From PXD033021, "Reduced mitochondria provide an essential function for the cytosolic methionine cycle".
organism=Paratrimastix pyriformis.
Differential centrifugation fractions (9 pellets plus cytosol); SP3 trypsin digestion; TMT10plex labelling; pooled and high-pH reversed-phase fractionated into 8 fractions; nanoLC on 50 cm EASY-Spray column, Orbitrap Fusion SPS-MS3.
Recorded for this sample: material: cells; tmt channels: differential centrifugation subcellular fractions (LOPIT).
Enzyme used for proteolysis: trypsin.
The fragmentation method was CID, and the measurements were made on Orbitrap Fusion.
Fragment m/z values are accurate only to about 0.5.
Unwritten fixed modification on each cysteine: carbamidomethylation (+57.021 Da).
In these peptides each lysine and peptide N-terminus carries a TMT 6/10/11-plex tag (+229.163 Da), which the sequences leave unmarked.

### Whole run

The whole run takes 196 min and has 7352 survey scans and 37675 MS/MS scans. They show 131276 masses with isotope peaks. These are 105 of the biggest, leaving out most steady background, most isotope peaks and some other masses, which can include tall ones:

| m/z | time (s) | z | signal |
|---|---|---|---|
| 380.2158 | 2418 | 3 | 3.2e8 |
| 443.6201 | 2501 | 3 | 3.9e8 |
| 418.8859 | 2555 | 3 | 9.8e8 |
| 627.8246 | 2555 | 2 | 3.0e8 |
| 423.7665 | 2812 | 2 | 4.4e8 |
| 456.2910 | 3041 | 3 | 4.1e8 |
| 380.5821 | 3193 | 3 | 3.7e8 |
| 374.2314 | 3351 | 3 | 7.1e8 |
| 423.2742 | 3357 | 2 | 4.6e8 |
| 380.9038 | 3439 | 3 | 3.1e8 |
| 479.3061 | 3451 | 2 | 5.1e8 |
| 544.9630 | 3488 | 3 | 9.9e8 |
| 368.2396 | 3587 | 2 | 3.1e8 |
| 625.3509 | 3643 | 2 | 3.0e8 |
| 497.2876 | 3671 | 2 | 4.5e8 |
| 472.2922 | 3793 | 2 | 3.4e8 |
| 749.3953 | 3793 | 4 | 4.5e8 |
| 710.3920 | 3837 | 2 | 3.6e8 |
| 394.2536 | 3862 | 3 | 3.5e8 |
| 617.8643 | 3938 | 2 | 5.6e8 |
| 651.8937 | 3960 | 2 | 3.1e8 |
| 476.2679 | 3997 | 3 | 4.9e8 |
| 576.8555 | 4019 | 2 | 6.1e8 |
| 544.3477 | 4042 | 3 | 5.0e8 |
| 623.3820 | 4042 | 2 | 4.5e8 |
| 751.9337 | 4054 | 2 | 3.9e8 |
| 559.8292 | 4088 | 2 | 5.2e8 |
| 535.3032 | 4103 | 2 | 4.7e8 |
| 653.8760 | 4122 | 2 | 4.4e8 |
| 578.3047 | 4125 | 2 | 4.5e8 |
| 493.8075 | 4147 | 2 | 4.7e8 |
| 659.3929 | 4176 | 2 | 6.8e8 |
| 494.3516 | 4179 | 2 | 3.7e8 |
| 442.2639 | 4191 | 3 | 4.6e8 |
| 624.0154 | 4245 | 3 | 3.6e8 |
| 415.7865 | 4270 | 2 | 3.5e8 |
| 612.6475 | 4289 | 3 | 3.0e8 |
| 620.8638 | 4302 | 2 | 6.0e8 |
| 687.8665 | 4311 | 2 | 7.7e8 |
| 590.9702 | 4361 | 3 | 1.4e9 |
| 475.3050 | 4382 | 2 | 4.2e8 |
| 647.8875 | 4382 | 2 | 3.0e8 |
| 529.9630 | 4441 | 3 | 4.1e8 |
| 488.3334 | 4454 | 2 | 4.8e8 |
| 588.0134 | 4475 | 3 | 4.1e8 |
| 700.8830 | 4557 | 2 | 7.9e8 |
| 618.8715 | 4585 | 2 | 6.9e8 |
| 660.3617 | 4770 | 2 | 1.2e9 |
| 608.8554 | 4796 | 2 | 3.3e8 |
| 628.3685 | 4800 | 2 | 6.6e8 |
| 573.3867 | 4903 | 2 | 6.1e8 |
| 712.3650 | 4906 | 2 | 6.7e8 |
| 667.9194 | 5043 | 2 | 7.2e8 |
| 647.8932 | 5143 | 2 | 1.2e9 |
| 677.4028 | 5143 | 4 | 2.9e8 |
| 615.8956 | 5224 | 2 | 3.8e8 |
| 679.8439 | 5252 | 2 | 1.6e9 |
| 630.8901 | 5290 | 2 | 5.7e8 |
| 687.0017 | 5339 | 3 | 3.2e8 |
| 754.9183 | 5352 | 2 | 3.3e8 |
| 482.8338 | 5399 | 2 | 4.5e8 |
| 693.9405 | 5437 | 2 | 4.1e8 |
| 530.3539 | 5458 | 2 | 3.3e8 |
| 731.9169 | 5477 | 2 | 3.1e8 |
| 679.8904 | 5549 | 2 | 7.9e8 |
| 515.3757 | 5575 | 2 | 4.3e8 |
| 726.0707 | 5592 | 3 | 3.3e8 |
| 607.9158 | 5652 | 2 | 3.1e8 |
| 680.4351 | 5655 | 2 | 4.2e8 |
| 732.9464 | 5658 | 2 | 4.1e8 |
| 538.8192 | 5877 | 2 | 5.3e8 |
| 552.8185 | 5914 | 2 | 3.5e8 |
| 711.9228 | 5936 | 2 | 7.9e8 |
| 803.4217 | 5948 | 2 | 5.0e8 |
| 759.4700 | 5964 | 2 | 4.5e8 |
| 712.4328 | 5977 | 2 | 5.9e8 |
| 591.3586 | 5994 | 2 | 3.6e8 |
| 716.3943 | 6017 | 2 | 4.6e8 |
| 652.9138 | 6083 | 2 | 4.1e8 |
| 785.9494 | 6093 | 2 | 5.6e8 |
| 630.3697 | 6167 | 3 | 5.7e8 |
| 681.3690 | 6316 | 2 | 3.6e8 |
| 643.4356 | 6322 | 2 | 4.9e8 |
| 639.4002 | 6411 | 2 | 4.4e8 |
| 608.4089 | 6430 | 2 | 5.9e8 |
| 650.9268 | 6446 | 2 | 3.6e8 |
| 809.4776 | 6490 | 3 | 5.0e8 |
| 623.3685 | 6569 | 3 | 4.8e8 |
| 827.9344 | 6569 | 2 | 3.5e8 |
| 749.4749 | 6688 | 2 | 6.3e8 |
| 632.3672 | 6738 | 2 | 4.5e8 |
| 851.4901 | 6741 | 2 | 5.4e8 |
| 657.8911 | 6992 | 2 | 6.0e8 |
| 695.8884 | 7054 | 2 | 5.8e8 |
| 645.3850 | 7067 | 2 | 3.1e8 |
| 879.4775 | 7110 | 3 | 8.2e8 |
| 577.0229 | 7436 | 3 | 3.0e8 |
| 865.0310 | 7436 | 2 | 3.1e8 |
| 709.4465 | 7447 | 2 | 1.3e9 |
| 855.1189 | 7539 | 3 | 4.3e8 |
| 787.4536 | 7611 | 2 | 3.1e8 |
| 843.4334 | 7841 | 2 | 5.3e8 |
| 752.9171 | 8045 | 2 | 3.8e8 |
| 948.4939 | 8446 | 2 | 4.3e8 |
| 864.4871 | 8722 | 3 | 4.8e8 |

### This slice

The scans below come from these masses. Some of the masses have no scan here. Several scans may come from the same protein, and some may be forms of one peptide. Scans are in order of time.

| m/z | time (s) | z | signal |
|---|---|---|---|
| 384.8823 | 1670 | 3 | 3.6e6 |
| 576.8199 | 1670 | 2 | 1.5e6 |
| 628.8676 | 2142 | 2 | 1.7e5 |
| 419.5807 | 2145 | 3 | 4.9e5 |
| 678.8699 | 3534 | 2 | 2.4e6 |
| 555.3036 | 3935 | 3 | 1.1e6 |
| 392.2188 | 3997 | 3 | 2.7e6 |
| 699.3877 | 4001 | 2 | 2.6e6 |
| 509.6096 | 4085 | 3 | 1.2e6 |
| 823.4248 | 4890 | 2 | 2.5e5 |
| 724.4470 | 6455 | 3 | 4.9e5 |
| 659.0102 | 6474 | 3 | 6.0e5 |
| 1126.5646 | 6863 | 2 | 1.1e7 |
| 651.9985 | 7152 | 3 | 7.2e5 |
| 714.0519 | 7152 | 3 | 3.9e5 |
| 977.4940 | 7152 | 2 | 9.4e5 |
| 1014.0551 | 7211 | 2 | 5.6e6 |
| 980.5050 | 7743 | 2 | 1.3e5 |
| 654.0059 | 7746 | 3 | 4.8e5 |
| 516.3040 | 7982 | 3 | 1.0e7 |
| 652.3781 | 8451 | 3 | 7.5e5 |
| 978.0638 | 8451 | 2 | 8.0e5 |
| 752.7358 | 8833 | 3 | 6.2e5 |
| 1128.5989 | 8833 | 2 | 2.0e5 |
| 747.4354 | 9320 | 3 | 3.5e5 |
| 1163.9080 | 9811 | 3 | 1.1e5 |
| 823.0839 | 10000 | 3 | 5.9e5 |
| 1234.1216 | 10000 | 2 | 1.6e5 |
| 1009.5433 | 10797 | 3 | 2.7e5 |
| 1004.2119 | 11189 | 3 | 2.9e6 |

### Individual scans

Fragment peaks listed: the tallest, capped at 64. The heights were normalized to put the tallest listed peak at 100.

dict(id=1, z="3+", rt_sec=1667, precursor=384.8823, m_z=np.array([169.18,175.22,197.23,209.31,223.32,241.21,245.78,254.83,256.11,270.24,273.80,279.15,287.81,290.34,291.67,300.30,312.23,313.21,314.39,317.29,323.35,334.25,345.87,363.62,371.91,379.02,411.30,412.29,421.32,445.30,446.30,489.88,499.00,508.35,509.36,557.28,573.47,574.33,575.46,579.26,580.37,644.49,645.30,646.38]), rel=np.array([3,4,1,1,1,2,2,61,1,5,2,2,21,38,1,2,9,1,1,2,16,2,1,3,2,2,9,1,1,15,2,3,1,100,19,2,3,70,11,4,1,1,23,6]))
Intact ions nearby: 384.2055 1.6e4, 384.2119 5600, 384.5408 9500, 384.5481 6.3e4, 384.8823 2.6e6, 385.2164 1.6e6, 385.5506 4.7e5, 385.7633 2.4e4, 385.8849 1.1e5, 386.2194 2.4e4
Interpretation: SQEAPVHR
Estimated confidence: 99%
Alternatives: none close
Peak assignments: 175.22 y1 +R; 312.23 y2 +H; 411.30 y3 +V; 508.35 y4 +P; 254.83 y4^2; 579.26 y5 +A; 290.34 y5^2; 317.29 b1 +S; 445.30 b2 +Q; 574.33 b3 +E; 287.81 b3^2; 645.30 b4 +A; 323.35 b4^2; 371.91 b5^2 +P; 489.88 b7^2 +VH; 412.29 y3 isotope; 446.30 b2 isotope; 509.36 y4 isotope; 575.46 b3 isotope; 580.37 y5 isotope; 646.38 b4 isotope

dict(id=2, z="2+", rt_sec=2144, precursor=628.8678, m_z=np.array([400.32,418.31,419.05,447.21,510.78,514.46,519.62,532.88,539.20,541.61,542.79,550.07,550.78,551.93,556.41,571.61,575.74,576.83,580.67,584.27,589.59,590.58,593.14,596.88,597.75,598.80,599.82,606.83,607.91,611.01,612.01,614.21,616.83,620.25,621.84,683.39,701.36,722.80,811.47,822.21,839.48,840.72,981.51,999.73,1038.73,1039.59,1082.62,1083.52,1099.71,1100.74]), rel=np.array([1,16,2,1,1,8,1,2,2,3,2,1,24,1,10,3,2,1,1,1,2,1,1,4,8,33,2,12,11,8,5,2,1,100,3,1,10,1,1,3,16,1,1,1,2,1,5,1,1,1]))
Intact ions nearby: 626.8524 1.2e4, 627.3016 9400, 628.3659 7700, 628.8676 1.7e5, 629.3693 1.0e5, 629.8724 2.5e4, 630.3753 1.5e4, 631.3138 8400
Interpretation: GLRPGEAATR
Estimated confidence: 98%
Alternatives: none close
Peak assignments: 418.31 y4; 701.36 y7 +PGE; 556.41 b3 +GLR; 839.48 b6 +PGE; 1082.62 b9 +AAT; 620.25 parent-H2O^2; 1083.52 b9 isotope

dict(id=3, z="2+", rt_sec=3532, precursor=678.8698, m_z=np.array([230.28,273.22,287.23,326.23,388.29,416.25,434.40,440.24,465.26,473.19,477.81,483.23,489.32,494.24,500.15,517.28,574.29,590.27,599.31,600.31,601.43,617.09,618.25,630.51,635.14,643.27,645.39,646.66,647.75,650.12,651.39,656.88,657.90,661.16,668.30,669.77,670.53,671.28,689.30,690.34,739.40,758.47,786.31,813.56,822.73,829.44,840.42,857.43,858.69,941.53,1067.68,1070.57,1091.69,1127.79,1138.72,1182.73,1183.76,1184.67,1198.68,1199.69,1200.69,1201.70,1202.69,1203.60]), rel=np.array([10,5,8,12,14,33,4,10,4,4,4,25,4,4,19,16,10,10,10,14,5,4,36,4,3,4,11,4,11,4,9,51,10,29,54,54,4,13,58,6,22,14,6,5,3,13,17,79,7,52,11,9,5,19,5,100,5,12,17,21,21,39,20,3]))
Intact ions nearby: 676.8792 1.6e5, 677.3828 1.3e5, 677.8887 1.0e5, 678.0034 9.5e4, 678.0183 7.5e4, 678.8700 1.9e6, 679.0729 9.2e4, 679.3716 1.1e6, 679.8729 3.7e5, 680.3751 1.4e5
Interpretation: GETTAPAPLDR
Estimated confidence: 99%
Alternatives: none close
Peak assignments: 500.15 y4; 668.30 y6 +PA; 739.40 y7 +A; 840.42 y8 +T; 941.53 y9 +T; 1070.57 y10 +E; 287.23 b1 +G; 416.25 b2 +E; 517.28 b3 +T; 618.25 b4 +T; 689.30 b5 +A; 786.31 b6 +P; 857.43 b7 +A; 1067.68 b9 +PL; 1182.73 b10 +D; 273.22 y2-NH3; 483.23 y4-NH3; 651.39 y6-NH3; 600.31 b4-H2O; 671.28 b5-H2O; 388.29 a2; 489.32 a3; 590.27 a4; 829.44 a7; 669.77 parent-H2O^2; 601.43 b4-H2O isotope; 690.34 b5 isotope; 1183.76 b10 isotope

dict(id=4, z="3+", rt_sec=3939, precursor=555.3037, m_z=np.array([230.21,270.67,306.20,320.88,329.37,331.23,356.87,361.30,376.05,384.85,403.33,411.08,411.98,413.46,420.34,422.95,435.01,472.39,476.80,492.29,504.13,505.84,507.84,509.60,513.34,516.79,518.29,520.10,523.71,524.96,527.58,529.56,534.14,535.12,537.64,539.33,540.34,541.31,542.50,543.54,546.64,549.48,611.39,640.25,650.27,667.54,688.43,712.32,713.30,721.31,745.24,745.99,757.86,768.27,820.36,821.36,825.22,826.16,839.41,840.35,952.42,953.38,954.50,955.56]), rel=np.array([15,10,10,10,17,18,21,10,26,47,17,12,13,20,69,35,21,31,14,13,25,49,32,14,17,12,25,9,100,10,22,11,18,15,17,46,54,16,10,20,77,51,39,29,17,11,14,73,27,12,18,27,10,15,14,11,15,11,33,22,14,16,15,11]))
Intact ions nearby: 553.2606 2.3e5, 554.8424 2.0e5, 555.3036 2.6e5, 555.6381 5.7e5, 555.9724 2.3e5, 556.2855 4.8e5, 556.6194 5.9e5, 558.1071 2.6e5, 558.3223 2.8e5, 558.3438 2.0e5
Interpretation: TPPDQAITAHIDR
Estimated confidence: 99%
Alternatives: none close
Peak assignments: 403.33 y3 +IDR; 540.34 y4 +H; 611.39 y5 +A; 712.32 y6 +T; 356.87 y6^2; 413.46 y7^2 +I; 667.54 y12^2; 331.23 b1 +T; 640.25 b4 +PPD; 768.27 b5 +Q; 839.41 b6 +A; 420.34 b6^2; 952.42 b7 +I; 476.80 b7^2; 527.58 b8^2 +T; 549.48 parent-H2O^3; 541.31 y4 isotope; 713.30 y6 isotope; 840.35 b6 isotope

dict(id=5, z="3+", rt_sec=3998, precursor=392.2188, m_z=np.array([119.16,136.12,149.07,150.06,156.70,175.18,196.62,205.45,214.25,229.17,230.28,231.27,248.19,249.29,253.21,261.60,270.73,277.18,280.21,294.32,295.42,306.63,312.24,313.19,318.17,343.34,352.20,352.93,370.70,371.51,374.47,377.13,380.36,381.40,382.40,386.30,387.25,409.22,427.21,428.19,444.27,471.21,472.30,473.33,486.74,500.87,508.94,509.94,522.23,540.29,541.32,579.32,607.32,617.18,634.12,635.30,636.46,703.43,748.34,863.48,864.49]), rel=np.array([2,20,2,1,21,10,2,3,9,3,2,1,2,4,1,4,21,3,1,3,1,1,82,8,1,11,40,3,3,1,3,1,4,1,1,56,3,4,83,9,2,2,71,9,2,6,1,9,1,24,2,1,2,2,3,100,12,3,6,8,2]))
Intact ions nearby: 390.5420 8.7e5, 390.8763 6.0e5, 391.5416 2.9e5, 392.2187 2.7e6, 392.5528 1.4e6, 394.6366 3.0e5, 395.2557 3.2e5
Interpretation: LEYLDHR
Estimated confidence: 99%
Alternatives: none close
Peak assignments: 175.18 y1 +R; 312.24 y2 +H; 156.70 y2^2; 427.21 y3 +D; 214.25 y3^2; 540.29 y4 +L; 270.73 y4^2; 703.43 y5 +Y; 352.20 y5^2; 343.34 b1 +L; 472.30 b2 +E; 635.30 b3 +Y; 748.34 b4 +L; 863.48 b5 +D; 500.87 b6^2 +H; 409.22 y3-H2O; 607.32 a3; 386.30 parent-H2O^3; 136.12 imm. Y; 428.19 y3 isotope; 473.33 b2 isotope; 541.32 y4 isotope; 636.46 b3 isotope; 864.49 b5 isotope

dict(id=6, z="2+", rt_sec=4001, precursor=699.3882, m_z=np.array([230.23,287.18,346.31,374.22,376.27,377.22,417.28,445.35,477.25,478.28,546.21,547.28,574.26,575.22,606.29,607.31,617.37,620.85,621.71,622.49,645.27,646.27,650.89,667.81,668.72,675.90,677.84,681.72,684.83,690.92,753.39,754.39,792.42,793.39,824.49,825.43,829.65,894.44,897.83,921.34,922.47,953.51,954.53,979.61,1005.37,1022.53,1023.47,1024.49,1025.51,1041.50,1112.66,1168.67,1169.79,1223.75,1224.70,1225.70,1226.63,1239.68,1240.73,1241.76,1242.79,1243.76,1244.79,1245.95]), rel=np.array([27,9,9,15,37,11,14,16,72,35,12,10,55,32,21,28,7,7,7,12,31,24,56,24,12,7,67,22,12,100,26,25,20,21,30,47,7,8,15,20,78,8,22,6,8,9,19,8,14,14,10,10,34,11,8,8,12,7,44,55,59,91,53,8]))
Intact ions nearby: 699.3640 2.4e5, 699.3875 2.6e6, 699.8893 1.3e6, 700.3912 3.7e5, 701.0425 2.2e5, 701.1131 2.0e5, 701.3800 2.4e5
Interpretation: GSAEAFETK
Estimated confidence: 99%
Alternatives: none close
Peak assignments: 376.27 y1 +K; 477.25 y2 +T; 606.29 y3 +E; 753.39 y4 +F; 824.49 y5 +A; 953.51 y6 +E; 1024.49 y7 +A; 287.18 b1 +G; 374.22 b2 +S; 445.35 b3 +A; 574.26 b4 +E; 645.27 b5 +A; 792.42 b6 +F; 921.34 b7 +E; 1022.53 b8 +T; 346.31 a2; 417.28 a3; 617.37 a5

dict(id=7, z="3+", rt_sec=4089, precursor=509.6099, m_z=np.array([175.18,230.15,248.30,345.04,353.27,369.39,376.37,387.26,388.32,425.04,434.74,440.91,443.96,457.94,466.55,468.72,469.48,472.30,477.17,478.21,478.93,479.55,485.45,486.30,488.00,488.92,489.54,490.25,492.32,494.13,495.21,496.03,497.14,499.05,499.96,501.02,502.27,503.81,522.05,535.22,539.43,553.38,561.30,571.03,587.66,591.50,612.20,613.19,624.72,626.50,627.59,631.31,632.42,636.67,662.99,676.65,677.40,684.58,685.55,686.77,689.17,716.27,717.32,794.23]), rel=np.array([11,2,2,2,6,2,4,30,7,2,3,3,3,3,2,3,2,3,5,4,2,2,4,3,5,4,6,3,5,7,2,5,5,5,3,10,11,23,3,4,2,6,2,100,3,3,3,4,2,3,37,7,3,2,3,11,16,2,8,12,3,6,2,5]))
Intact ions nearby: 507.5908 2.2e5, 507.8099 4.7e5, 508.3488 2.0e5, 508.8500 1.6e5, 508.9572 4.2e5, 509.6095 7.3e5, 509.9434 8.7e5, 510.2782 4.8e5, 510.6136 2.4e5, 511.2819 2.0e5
Interpretation: RPSYYEDLVR
Estimated confidence: 98%
Alternatives: none close
Peak assignments: 175.18 y1 +R; 387.26 y3 +LV; 502.27 y4 +D; 631.31 y5 +E; 627.59 b8^2; 676.65 b9^2 +V; 571.03 b7^2 or y9^2; 503.81 parent-H2O^3; 388.32 y3 isotope; 632.42 y5 isotope

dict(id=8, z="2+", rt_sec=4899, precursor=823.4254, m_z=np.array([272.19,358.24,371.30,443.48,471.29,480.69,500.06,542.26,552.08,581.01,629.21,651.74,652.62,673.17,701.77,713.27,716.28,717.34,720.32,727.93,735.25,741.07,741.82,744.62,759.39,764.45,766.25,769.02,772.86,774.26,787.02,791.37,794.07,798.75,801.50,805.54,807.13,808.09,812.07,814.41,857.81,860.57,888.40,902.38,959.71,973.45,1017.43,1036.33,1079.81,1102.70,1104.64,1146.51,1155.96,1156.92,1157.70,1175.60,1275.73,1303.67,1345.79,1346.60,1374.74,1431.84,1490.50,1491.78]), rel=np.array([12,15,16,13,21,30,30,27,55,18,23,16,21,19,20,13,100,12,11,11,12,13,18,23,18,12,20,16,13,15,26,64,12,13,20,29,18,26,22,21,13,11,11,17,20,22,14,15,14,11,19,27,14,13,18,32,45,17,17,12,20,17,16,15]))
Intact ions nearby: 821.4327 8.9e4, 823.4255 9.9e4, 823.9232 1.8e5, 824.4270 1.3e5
Interpretation: AGLAMAGSEEEVPR
Estimated confidence: 99%
Alternatives: none close
Peak assignments: 272.19 y2 +PR; 371.30 y3 +V; 500.06 y4 +E; 629.21 y5 +E; 902.38 y8 +GSE; 973.45 y9 +A; 1104.64 y10 +M; 1175.60 y11 +A; 1345.79 y13 +GL; 358.24 b2 +AG; 471.29 b3 +L; 542.26 b4 +A; 744.62 b6 +MA; 801.50 b7 +G; 888.40 b8 +S; 1017.43 b9 +E; 1146.51 b10 +E; 1275.73 b11 +E; 1374.74 b12 +V; 443.48 a3; 673.17 b5 or y13^2; 814.41 parent-H2O^2; 1346.60 y13 isotope

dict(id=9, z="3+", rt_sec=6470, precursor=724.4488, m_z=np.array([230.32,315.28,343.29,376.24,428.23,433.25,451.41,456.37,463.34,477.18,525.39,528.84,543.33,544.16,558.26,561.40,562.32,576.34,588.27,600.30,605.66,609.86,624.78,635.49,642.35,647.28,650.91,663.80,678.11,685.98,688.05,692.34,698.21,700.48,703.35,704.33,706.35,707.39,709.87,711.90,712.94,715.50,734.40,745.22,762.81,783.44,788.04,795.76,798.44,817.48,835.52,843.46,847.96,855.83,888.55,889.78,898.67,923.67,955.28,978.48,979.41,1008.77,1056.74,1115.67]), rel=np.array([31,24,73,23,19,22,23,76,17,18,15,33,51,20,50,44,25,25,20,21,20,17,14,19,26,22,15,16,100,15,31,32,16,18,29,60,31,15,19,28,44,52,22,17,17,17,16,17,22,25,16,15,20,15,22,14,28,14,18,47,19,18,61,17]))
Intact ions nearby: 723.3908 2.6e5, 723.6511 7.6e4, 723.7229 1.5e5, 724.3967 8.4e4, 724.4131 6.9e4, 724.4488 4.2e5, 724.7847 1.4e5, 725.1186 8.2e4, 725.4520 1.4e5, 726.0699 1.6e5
Interpretation: LGTVPPLAHPAALGAVTK
Estimated confidence: 99%
Alternatives: none close
Peak assignments: 376.24 y1 +K; 477.18 y2 +T; 576.34 y3 +V; 647.28 y4 +A; 704.33 y5 +G; 817.48 y6 +L; 888.55 y7 +A; 1056.74 y9 +PA; 528.84 y9^2; 343.29 b1 +L; 600.30 b4 +GTV; 978.48 b8; 1115.67 b9 +H; 558.26 b9^2; 642.35 b11^2 +PA; 678.11 b12^2 +A; 734.40 b13^2 +L; 762.81 b14^2 +G; 798.44 b15^2 +A; 847.96 b16^2 +V; 898.67 b17^2 +T; 315.28 a1; 979.41 b8 isotope

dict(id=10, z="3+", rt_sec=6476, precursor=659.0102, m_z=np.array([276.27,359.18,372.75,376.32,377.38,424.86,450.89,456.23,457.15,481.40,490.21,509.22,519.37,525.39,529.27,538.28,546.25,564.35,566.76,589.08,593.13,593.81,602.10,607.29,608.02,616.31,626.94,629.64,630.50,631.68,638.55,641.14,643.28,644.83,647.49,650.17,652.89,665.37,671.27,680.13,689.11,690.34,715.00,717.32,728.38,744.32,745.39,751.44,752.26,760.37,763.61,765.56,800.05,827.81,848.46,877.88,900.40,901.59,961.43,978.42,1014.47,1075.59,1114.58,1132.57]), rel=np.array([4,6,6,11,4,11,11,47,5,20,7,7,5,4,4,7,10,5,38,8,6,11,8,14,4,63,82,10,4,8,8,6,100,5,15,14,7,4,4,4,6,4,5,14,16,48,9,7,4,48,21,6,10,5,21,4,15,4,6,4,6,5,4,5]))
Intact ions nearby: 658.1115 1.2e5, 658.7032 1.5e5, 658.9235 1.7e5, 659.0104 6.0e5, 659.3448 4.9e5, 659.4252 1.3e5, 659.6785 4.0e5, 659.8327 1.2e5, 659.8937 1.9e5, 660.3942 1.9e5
Interpretation: M[+15.9949]LNIMLNGVQCPPSR
Estimated confidence: 98%
Alternatives: none close
Peak assignments: 359.18 y3 +PSR; 456.23 y4 +P; 616.31 y5 +C; 744.32 y6 +Q; 372.75 y6^2; 900.40 y8 +GV; 450.89 y8^2; 1014.47 y9 +N; 564.35 y10^2 +L; 629.64 y11^2 +M; 490.21 b2 +M[+15.9949]L; 717.32 b4 +NI; 848.46 b5 +M; 424.86 b5^2; 961.43 b6 +L; 481.40 b6^2; 1075.59 b7 +N; 538.28 b7^2; 1132.57 b8 +G; 566.76 b8^2; 760.37 b11^2 +VQC; 529.27 b7-H2O^2; 1114.58 b8-H2O; 607.29 b9-H2O^2; 800.05 y14^2 or b12-H2O^2; 457.15 y4 isotope; 745.39 y6 isotope; 901.59 y8 isotope

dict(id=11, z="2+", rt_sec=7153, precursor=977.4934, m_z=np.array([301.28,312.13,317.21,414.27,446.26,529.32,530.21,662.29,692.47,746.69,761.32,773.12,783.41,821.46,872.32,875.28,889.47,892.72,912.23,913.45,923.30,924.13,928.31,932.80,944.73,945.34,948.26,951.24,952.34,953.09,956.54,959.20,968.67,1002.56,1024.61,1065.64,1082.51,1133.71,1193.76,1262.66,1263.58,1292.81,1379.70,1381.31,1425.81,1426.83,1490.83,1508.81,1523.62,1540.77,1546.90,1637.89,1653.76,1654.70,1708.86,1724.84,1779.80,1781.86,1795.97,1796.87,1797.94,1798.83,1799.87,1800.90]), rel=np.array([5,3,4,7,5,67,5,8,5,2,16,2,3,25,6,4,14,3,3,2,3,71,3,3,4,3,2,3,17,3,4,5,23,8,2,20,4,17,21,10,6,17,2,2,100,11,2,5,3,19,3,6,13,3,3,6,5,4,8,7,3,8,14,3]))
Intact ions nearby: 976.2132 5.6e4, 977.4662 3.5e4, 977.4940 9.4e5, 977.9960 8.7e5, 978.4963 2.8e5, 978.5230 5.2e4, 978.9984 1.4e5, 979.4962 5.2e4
Interpretation: ALDYEMLQVSEEAAR
Estimated confidence: 99%
Alternatives: none close
Peak assignments: 317.21 y3 +AAR; 446.26 y4 +E; 662.29 y6 +SE; 761.32 y7 +V; 889.47 y8 +Q; 1002.56 y9 +L; 1133.71 y10 +M; 1262.66 y11 +E; 1425.81 y12 +Y; 1540.77 y13 +D; 1653.76 y14 +L; 301.28 b1 +A; 414.27 b2 +L; 529.32 b3 +D; 692.47 b4 +Y; 821.46 b5 +E; 952.34 b6 +M; 1065.64 b7 +L; 1193.76 b8 +Q; 1292.81 b9 +V; 1379.70 b10 +S; 1508.81 b11 +E; 1637.89 b12 +E; 1708.86 b13 +A; 1779.80 b14 +A; 872.32 y8-NH3; 1523.62 y13-NH3; 1490.83 b11-H2O; 968.67 parent-H2O^2; 530.21 b3 isotope; 1263.58 y11 isotope; 1426.83 y12 isotope; 1654.70 y14 isotope

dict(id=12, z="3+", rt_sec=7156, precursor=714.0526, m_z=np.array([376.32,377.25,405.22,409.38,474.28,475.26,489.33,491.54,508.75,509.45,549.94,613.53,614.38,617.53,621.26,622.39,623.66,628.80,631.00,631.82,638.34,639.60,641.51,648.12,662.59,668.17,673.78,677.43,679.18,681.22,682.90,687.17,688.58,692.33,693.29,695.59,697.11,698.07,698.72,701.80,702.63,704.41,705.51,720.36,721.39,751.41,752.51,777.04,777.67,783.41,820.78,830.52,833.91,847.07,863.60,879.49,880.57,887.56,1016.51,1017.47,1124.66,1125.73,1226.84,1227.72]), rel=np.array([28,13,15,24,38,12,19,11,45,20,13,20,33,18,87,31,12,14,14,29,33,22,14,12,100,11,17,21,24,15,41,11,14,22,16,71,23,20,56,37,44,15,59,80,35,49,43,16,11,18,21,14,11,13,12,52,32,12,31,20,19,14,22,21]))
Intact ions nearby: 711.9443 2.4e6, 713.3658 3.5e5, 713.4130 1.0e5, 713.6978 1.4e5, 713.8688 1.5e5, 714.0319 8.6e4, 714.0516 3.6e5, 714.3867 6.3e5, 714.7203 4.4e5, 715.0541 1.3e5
Interpretation: EDFVPPPLHQLTTNFR
Estimated confidence: 99%
Alternatives: none close
Peak assignments: 638.34 y5; 751.41 y6 +L; 376.32 y6^2; 879.49 y7 +Q; 1016.51 y8 +H; 508.75 y8^2; 662.59 y11^2 +PPL; 833.91 y14^2 +FVP; 474.28 b2 +ED; 621.26 b3 +F; 720.36 b4 +V; 1124.66 b8; 631.82 b9^2 +H; 695.59 b10^2 +Q; 692.33 a4; 475.26 b2 isotope; 622.39 b3 isotope; 721.39 b4 isotope; 880.57 y7 isotope; 1017.47 y8 isotope; 1125.73 b8 isotope

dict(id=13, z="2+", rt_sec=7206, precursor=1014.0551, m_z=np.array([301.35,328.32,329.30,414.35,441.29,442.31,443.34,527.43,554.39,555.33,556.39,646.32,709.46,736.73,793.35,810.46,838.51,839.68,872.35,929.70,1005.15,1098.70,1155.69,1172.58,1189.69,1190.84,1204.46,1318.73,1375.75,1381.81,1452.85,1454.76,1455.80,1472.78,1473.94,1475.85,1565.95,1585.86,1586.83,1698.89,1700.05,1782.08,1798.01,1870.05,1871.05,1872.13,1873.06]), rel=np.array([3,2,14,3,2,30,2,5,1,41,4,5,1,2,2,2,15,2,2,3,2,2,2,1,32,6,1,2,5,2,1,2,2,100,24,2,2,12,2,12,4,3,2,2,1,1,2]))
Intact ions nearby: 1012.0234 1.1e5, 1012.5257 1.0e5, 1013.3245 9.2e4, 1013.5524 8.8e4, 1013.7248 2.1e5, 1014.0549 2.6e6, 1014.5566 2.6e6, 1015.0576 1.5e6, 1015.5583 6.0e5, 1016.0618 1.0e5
Interpretation: VIIPGEPYGPEALSEAR
Estimated confidence: 99%
Alternatives: none close
Peak assignments: 646.32 y6; 929.70 y9 +GPE; 1189.69 y11 +PY; 1318.73 y12 +E; 1375.75 y13 +G; 1472.78 y14 +P; 1585.86 y15 +I; 1698.89 y16 +I; 329.30 b1 +V; 442.31 b2 +I; 555.33 b3 +I; 838.51 b6 +PGE; 1098.70 b8 +PY; 1155.69 b9 +G; 1381.81 b11 +PE; 1452.85 b12 +A; 1565.95 b13 +L; 1782.08 b15 +SE; 1172.58 y11-NH3; 1454.76 y14-H2O; 1455.80 y14-NH3; 301.35 a1; 414.35 a2; 527.43 a3; 1005.15 parent-H2O^2; 443.34 b2 isotope; 556.39 b3 isotope; 839.68 b6 isotope; 1190.84 y11 isotope; 1473.94 y14 isotope; 1586.83 y15 isotope; 1700.05 y16 isotope

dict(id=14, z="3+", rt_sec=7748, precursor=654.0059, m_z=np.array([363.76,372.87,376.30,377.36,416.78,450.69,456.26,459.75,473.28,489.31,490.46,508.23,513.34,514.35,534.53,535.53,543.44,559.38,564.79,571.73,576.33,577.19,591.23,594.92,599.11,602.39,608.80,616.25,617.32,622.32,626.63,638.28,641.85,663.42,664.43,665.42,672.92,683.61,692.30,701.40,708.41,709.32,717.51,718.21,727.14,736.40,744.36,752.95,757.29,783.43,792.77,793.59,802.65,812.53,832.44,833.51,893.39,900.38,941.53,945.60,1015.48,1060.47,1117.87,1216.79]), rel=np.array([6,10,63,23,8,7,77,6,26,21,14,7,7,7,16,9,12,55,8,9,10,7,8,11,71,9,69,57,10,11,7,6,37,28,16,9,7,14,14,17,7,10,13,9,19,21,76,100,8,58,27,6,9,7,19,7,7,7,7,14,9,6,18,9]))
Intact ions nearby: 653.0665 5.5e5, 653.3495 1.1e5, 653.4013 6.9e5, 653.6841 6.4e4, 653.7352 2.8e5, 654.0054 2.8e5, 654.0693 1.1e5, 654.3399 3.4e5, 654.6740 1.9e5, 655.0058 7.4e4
Against scan 10, this peptide measures about 15.01 Da lighter. Shared peaks include that scan's y4, y5, y6, y6^2, y8, y8^2 and y10^2. Moved by the same mass, divided by the ion's charge: that scan's b7 to 1060.47, b8^2 to 559.38, b11^2 to 752.95.
Interpretation: MLNIMLN[+0.9840]GVQCPPSR
Estimated confidence: 99%
Alternatives: none close
Peak assignments: 456.26 y4; 616.25 y5 +C; 744.36 y6 +Q; 372.87 y6^2; 900.38 y8 +GV; 450.69 y8^2; 1015.48 y9 +N[+0.9840]; 508.23 y9^2; 564.79 y10^2 +L; 701.40 b4; 832.44 b5 +M; 416.78 b5^2; 945.60 b6 +L; 1060.47 b7 +N[+0.9840]; 559.38 b8^2 +G; 1216.79 b9 +V; 608.80 b9^2; 672.92 b10^2 +Q; 752.95 b11^2 +C; 893.39 b14^2 +PPS; 617.32 y5 isotope; 833.51 b5 isotope

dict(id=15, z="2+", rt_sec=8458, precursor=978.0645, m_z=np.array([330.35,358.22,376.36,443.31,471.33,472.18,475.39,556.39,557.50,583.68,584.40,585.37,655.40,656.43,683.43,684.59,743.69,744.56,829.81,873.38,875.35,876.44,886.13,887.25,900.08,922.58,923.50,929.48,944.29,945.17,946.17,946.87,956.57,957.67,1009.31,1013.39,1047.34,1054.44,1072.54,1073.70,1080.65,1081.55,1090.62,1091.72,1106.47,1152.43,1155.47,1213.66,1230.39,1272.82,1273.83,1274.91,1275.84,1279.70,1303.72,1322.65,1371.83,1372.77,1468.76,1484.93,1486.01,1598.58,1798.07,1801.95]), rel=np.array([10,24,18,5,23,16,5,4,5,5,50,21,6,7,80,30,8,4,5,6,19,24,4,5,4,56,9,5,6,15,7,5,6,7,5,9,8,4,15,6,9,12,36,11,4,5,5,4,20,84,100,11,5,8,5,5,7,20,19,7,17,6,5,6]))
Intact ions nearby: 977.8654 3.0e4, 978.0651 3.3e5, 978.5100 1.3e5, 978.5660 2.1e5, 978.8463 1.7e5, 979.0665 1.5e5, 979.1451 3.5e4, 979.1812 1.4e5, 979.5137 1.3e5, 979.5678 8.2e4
Interpretation: GAILVPQGDMTLELIR
Estimated confidence: 90%
Alternatives: none close
Peak assignments: 875.35 y7; 1272.82 y11; 1371.83 y12 +V; 1484.93 y13 +L; 358.22 b2 +GA; 471.33 b3 +I; 584.40 b4 +L; 683.43 b5 +V; 1080.65 b9; 330.35 a2; 443.31 a3; 556.39 a4; 655.40 a5; 585.37 b4 isotope; 684.59 b5 isotope

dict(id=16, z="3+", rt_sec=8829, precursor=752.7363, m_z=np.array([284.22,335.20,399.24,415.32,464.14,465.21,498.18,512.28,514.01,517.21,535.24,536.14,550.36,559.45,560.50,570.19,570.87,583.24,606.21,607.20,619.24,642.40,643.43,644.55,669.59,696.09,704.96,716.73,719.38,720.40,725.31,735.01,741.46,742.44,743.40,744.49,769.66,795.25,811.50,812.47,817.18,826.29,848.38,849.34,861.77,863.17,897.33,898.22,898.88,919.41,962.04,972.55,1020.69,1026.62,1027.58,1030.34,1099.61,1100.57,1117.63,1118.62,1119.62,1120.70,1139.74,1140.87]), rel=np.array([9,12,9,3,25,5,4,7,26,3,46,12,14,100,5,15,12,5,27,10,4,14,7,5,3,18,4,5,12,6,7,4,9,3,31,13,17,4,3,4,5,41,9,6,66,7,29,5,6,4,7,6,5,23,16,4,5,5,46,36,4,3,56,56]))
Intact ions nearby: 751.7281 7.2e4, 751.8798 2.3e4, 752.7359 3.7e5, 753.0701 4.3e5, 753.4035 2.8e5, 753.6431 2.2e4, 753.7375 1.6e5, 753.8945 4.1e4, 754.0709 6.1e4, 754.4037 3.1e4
Interpretation: WLLTPEGLPTAELAAECR
Estimated confidence: 99%
Alternatives: none close
Peak assignments: 335.20 y2 +CR; 464.14 y3 +E; 535.24 y4 +A; 606.21 y5 +A; 719.38 y6 +L; 848.38 y7 +E; 919.41 y8 +A; 1117.63 y10 +PT; 559.45 y10^2; 642.40 b3 +WLL; 743.40 b4 +T; 1026.62 b7 +PEG; 514.01 b7^2; 1139.74 b8 +L; 669.59 b10^2 +PT; 704.96 b11^2 +A; 769.66 b12^2 +E; 826.29 b13^2 +L; 861.77 b14^2 +A; 897.33 b15^2 +A; 517.21 y4-H2O; 550.36 y10-H2O^2; 696.09 b11-H2O^2; 465.21 y3 isotope; 536.14 y4 isotope; 607.20 y5 isotope; 643.43 b3 isotope; 720.40 y6 isotope; 744.49 b4 isotope; 849.34 y7 isotope; 1027.58 b7 isotope; 1118.62 y10 isotope

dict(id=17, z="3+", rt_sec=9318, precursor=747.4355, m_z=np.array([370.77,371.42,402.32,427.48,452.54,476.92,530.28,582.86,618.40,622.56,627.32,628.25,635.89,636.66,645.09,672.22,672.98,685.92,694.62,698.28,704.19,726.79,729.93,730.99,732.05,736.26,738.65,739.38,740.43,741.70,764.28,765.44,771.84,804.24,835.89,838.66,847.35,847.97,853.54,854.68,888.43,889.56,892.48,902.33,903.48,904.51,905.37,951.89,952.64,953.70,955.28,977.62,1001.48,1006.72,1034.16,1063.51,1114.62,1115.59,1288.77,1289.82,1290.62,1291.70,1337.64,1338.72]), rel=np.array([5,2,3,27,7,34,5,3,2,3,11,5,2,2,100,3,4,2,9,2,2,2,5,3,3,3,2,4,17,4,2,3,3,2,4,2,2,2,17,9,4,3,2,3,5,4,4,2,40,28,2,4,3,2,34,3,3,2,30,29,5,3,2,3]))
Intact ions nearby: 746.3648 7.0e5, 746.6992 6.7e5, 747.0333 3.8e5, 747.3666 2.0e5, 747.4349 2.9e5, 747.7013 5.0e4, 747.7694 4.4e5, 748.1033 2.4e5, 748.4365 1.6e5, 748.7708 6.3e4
Interpretation: GVLGAILVPQGDM[+15.9949]TLELIR
Estimated confidence: 90%
Alternatives: none close
Peak assignments: 530.28 y4; 1063.51 y9; 1288.77 y11 +PQ; 645.09 y11^2; 694.62 y12^2 +V; 627.32 b5; 740.43 b6 +I; 853.54 b7 +L; 427.48 b7^2; 952.64 b8 +V; 476.92 b8^2; 628.25 b5 isotope; 854.68 b7 isotope; 953.70 b8 isotope; 1289.82 y11 isotope

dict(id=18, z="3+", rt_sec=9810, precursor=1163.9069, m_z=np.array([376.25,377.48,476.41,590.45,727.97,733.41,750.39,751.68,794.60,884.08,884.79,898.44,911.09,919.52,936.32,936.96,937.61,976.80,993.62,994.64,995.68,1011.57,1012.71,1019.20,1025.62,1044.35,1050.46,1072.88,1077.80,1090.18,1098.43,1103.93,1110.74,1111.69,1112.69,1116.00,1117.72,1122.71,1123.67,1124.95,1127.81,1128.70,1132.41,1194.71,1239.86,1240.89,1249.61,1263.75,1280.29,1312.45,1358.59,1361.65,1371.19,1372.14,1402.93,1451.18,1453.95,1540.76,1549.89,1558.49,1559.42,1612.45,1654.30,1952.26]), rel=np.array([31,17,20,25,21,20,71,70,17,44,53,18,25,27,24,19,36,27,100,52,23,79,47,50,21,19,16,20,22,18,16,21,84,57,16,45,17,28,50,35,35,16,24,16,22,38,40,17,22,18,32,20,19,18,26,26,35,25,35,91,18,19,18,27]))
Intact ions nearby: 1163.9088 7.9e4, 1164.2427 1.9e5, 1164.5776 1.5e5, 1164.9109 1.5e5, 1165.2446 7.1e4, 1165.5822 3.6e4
Interpretation: DYGSVFLVEGNENLALSCVAEGWCDVK
Estimated confidence: 90%
Alternatives: none close
Peak assignments: 376.25 y1 +K; 590.45 y3 +DV; 750.39 y4 +C; 993.62 y6 +GW; 1122.71 y7 +E; 751.68 b5; 898.44 b6 +F; 1011.57 b7 +L; 1110.74 b8 +V; 1239.86 b9 +E; 884.08 b14^2; 1249.61 b21^2; 733.41 b5-H2O or y4-NH3; 994.64 y6 isotope; 1012.71 b7 isotope; 1111.69 b8 isotope

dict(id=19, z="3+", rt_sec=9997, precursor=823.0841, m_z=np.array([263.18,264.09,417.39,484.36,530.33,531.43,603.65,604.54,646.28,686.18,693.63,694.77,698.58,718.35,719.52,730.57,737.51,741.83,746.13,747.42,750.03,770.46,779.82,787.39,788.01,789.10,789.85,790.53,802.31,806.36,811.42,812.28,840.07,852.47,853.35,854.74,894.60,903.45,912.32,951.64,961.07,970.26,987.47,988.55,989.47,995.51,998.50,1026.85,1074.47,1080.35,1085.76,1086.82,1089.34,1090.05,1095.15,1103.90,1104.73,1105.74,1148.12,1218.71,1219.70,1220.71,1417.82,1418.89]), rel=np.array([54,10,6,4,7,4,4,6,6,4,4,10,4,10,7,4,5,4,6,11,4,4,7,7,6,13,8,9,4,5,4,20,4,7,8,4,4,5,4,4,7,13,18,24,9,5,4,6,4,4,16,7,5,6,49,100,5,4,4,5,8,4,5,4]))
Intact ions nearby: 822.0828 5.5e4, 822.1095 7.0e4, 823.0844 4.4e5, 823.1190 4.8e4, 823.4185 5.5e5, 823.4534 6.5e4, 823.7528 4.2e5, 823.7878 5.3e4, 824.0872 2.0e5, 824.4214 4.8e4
Interpretation: IGGFNAPTPTNSSTFTDGPIPF
Estimated confidence: 90%
Alternatives: none close
Peak assignments: 263.18 y2 +PF; 530.33 y5 +GPI; 604.54 b4; 718.35 b5 +N; 987.47 b8 +APT; 737.51 b13^2; 788.01 b14^2 +T

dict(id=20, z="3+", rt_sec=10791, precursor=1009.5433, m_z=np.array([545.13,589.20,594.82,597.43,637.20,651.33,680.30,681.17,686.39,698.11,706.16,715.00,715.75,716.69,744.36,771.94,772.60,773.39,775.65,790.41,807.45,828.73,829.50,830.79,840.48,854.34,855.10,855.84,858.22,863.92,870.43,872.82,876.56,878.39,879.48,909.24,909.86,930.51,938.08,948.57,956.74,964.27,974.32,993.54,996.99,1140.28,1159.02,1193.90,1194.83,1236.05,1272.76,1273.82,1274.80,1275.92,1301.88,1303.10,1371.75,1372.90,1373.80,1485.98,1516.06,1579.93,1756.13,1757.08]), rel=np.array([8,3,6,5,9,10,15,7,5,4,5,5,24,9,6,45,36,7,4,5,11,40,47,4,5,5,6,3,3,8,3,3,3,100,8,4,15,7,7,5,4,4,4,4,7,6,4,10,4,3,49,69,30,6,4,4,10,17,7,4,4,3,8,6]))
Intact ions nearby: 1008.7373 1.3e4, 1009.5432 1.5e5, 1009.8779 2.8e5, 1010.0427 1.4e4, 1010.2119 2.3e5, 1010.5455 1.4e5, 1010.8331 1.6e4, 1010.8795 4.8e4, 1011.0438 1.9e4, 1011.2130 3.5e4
Interpretation: M[+15.9949]DDVTPQGVLGAILVPQGDMTLELIR
Estimated confidence: 60%
Alternatives: none close
Peak assignments: 1272.76 y11; 637.20 y11^2; 1371.75 y12 +V; 686.39 y12^2; 807.45 b5; 1301.88 b10; 651.33 b10^2; 715.75 b12^2 +GA; 771.94 b13^2 +I; 828.73 b14^2 +L; 878.39 b15^2 +V; 1579.93 y14-H2O; 1273.82 a10

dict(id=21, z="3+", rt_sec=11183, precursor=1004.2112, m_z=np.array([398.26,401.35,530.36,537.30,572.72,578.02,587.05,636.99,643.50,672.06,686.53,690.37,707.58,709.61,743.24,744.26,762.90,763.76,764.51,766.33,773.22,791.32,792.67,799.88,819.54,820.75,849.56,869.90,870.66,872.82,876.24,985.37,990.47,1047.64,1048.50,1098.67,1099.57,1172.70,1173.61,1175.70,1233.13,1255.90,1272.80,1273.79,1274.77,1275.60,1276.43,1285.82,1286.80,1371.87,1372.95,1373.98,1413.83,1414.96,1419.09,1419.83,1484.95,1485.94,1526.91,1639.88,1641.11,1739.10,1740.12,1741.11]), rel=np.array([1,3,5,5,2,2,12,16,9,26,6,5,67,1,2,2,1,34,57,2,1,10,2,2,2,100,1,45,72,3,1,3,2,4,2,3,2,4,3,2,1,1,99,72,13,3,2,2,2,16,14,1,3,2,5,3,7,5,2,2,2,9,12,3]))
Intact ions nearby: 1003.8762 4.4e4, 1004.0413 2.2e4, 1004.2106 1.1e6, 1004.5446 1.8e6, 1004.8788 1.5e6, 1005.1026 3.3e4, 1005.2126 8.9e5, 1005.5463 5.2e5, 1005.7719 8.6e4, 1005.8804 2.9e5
Against scan 15, the neutral mass is about 1055.50 Da heavier. Shared peaks include that scan's y11, y12 and y13. Shifted by that mass: scan 15's b2 to 1413.83 (b12 here), b3 to 1526.91 (b13 here), b5 to 1739.10 (b15 here).
Interpretation: MDDVTPQGVLGAILVPQGDMTLELIR
Estimated confidence: 99%
Alternatives: none close
Peak assignments: 401.35 y3 +LIR; 530.36 y4 +E; 643.50 y5 +L; 1047.64 y9; 1272.80 y11 +PQ; 636.99 y11^2; 1371.87 y12 +V; 686.53 y12^2; 1484.95 y13 +L; 799.88 y14^2 +I; 690.37 b4; 1172.70 b9; 587.05 b9^2; 672.06 b11^2 +LG; 1413.83 b12 +A; 707.58 b12^2; 1526.91 b13 +I; 763.76 b13^2; 820.75 b14^2 +L; 1739.10 b15 +V; 869.90 b15^2; 1419.09 b25^2; 791.32 y14-NH3^2 or b5; 1048.50 y9 isotope; 1173.61 b9 isotope; 1273.79 y11 isotope; 1372.95 y12 isotope; 1414.96 b12 isotope; 1485.94 y13 isotope

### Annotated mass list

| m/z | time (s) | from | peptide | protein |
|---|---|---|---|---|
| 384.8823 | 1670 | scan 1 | SQEAPVHR | Ribonuclease TUDOR 1 (A0ABQ8UVL2) |
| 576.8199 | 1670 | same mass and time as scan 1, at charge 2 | SQEAPVHR | Ribonuclease TUDOR 1 (A0ABQ8UVL2) |
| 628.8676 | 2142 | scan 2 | GLRPGEAATR | Lupus brain antigen (A0ABQ8UXD1) |
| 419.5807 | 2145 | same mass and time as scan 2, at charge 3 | GLRPGEAATR | Lupus brain antigen (A0ABQ8UXD1) |
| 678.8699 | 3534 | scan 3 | GETTAPAPLDR | Lupus brain antigen (A0ABQ8UXD1) |
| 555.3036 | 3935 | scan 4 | TPPDQAITAHIDR | Ribonuclease TUDOR 1 (A0ABQ8UVL2) |
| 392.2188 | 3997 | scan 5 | LEYLDHR | Ribonuclease TUDOR 1 (A0ABQ8UVL2) |
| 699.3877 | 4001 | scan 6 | GSAEAFETK | Lupus brain antigen (A0ABQ8UXD1) |
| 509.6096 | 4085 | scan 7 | RPSYYEDLVR | Ribonuclease TUDOR 1 (A0ABQ8UVL2) |
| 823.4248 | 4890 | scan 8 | AGLAMAGSEEEVPR | Ribonuclease TUDOR 1 (A0ABQ8UVL2) |
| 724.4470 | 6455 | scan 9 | LGTVPPLAHPAALGAVTK | Lupus brain antigen (A0ABQ8UXD1) |
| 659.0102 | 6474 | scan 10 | M[+15.9949]LNIMLNGVQCPPSR | Ribonuclease TUDOR 1 (A0ABQ8UVL2) |
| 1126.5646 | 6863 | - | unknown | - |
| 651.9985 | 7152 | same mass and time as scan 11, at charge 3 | ALDYEMLQVSEEAAR | Ribonuclease TUDOR 1 (A0ABQ8UVL2) |
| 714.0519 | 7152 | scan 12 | EDFVPPPLHQLTTNFR | Lupus brain antigen (A0ABQ8UXD1) |
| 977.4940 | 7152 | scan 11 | ALDYEMLQVSEEAAR | Ribonuclease TUDOR 1 (A0ABQ8UVL2) |
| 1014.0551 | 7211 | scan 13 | VIIPGEPYGPEALSEAR | Ribonuclease TUDOR 1 (A0ABQ8UVL2) |
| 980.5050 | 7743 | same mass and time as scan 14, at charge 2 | MLNIMLN[+0.9840]GVQCPPSR | Ribonuclease TUDOR 1 (A0ABQ8UVL2) |
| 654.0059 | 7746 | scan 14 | MLNIMLN[+0.9840]GVQCPPSR | Ribonuclease TUDOR 1 (A0ABQ8UVL2) |
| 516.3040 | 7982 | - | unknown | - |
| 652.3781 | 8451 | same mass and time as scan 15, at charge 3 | GAILVPQGDMTLELIR | Ribonuclease TUDOR 1 (A0ABQ8UVL2) |
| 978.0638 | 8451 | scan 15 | GAILVPQGDMTLELIR | Ribonuclease TUDOR 1 (A0ABQ8UVL2) |
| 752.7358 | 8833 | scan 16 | WLLTPEGLPTAELAAECR | Lupus brain antigen (A0ABQ8UXD1) |
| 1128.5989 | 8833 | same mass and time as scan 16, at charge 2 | WLLTPEGLPTAELAAECR | Lupus brain antigen (A0ABQ8UXD1) |
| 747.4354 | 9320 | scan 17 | GVLGAILVPQGDM[+15.9949]TLELIR | Ribonuclease TUDOR 1 (A0ABQ8UVL2) |
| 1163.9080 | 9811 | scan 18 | DYGSVFLVEGNENLALSCVAEGWCDVK | Ribonuclease TUDOR 1 (A0ABQ8UVL2) |
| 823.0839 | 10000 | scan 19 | IGGFNAPTPTNSSTFTDGPIPF | Lupus brain antigen (A0ABQ8UXD1) |
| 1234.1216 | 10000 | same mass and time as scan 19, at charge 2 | IGGFNAPTPTNSSTFTDGPIPF | Lupus brain antigen (A0ABQ8UXD1) |
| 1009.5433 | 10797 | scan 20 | M[+15.9949]DDVTPQGVLGAILVPQGDMTLELIR (uncertain) | Ribonuclease TUDOR 1 (A0ABQ8UVL2), if the peptide is right |
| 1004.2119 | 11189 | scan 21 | MDDVTPQGVLGAILVPQGDMTLELIR | Ribonuclease TUDOR 1 (A0ABQ8UVL2) |

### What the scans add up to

- Scans 1, 4, 5, 7, 8, 10, 11, 13, 14, 15, 17, 18 and 21: 12 peptides of Ribonuclease TUDOR 1 (PAPYR_394, A0ABQ8UVL2). These scans cover residues 85-111, 119-128, 193-207, 231-256, 449-463, 473-480, 548-564, 683-695, 817-823 and 856-869 of its 917 residues. Scan 20 may belong here too.
- Scans 2, 3, 6, 9, 12, 16 and 19: 7 peptides of Lupus brain antigen (PAPYR_366, A0ABQ8UXD1). These scans cover residues 78-99, 765-773, 906-921, 1714-1731, 1987-1996, 2245-2262 and 2453-2463 of its 2636 residues.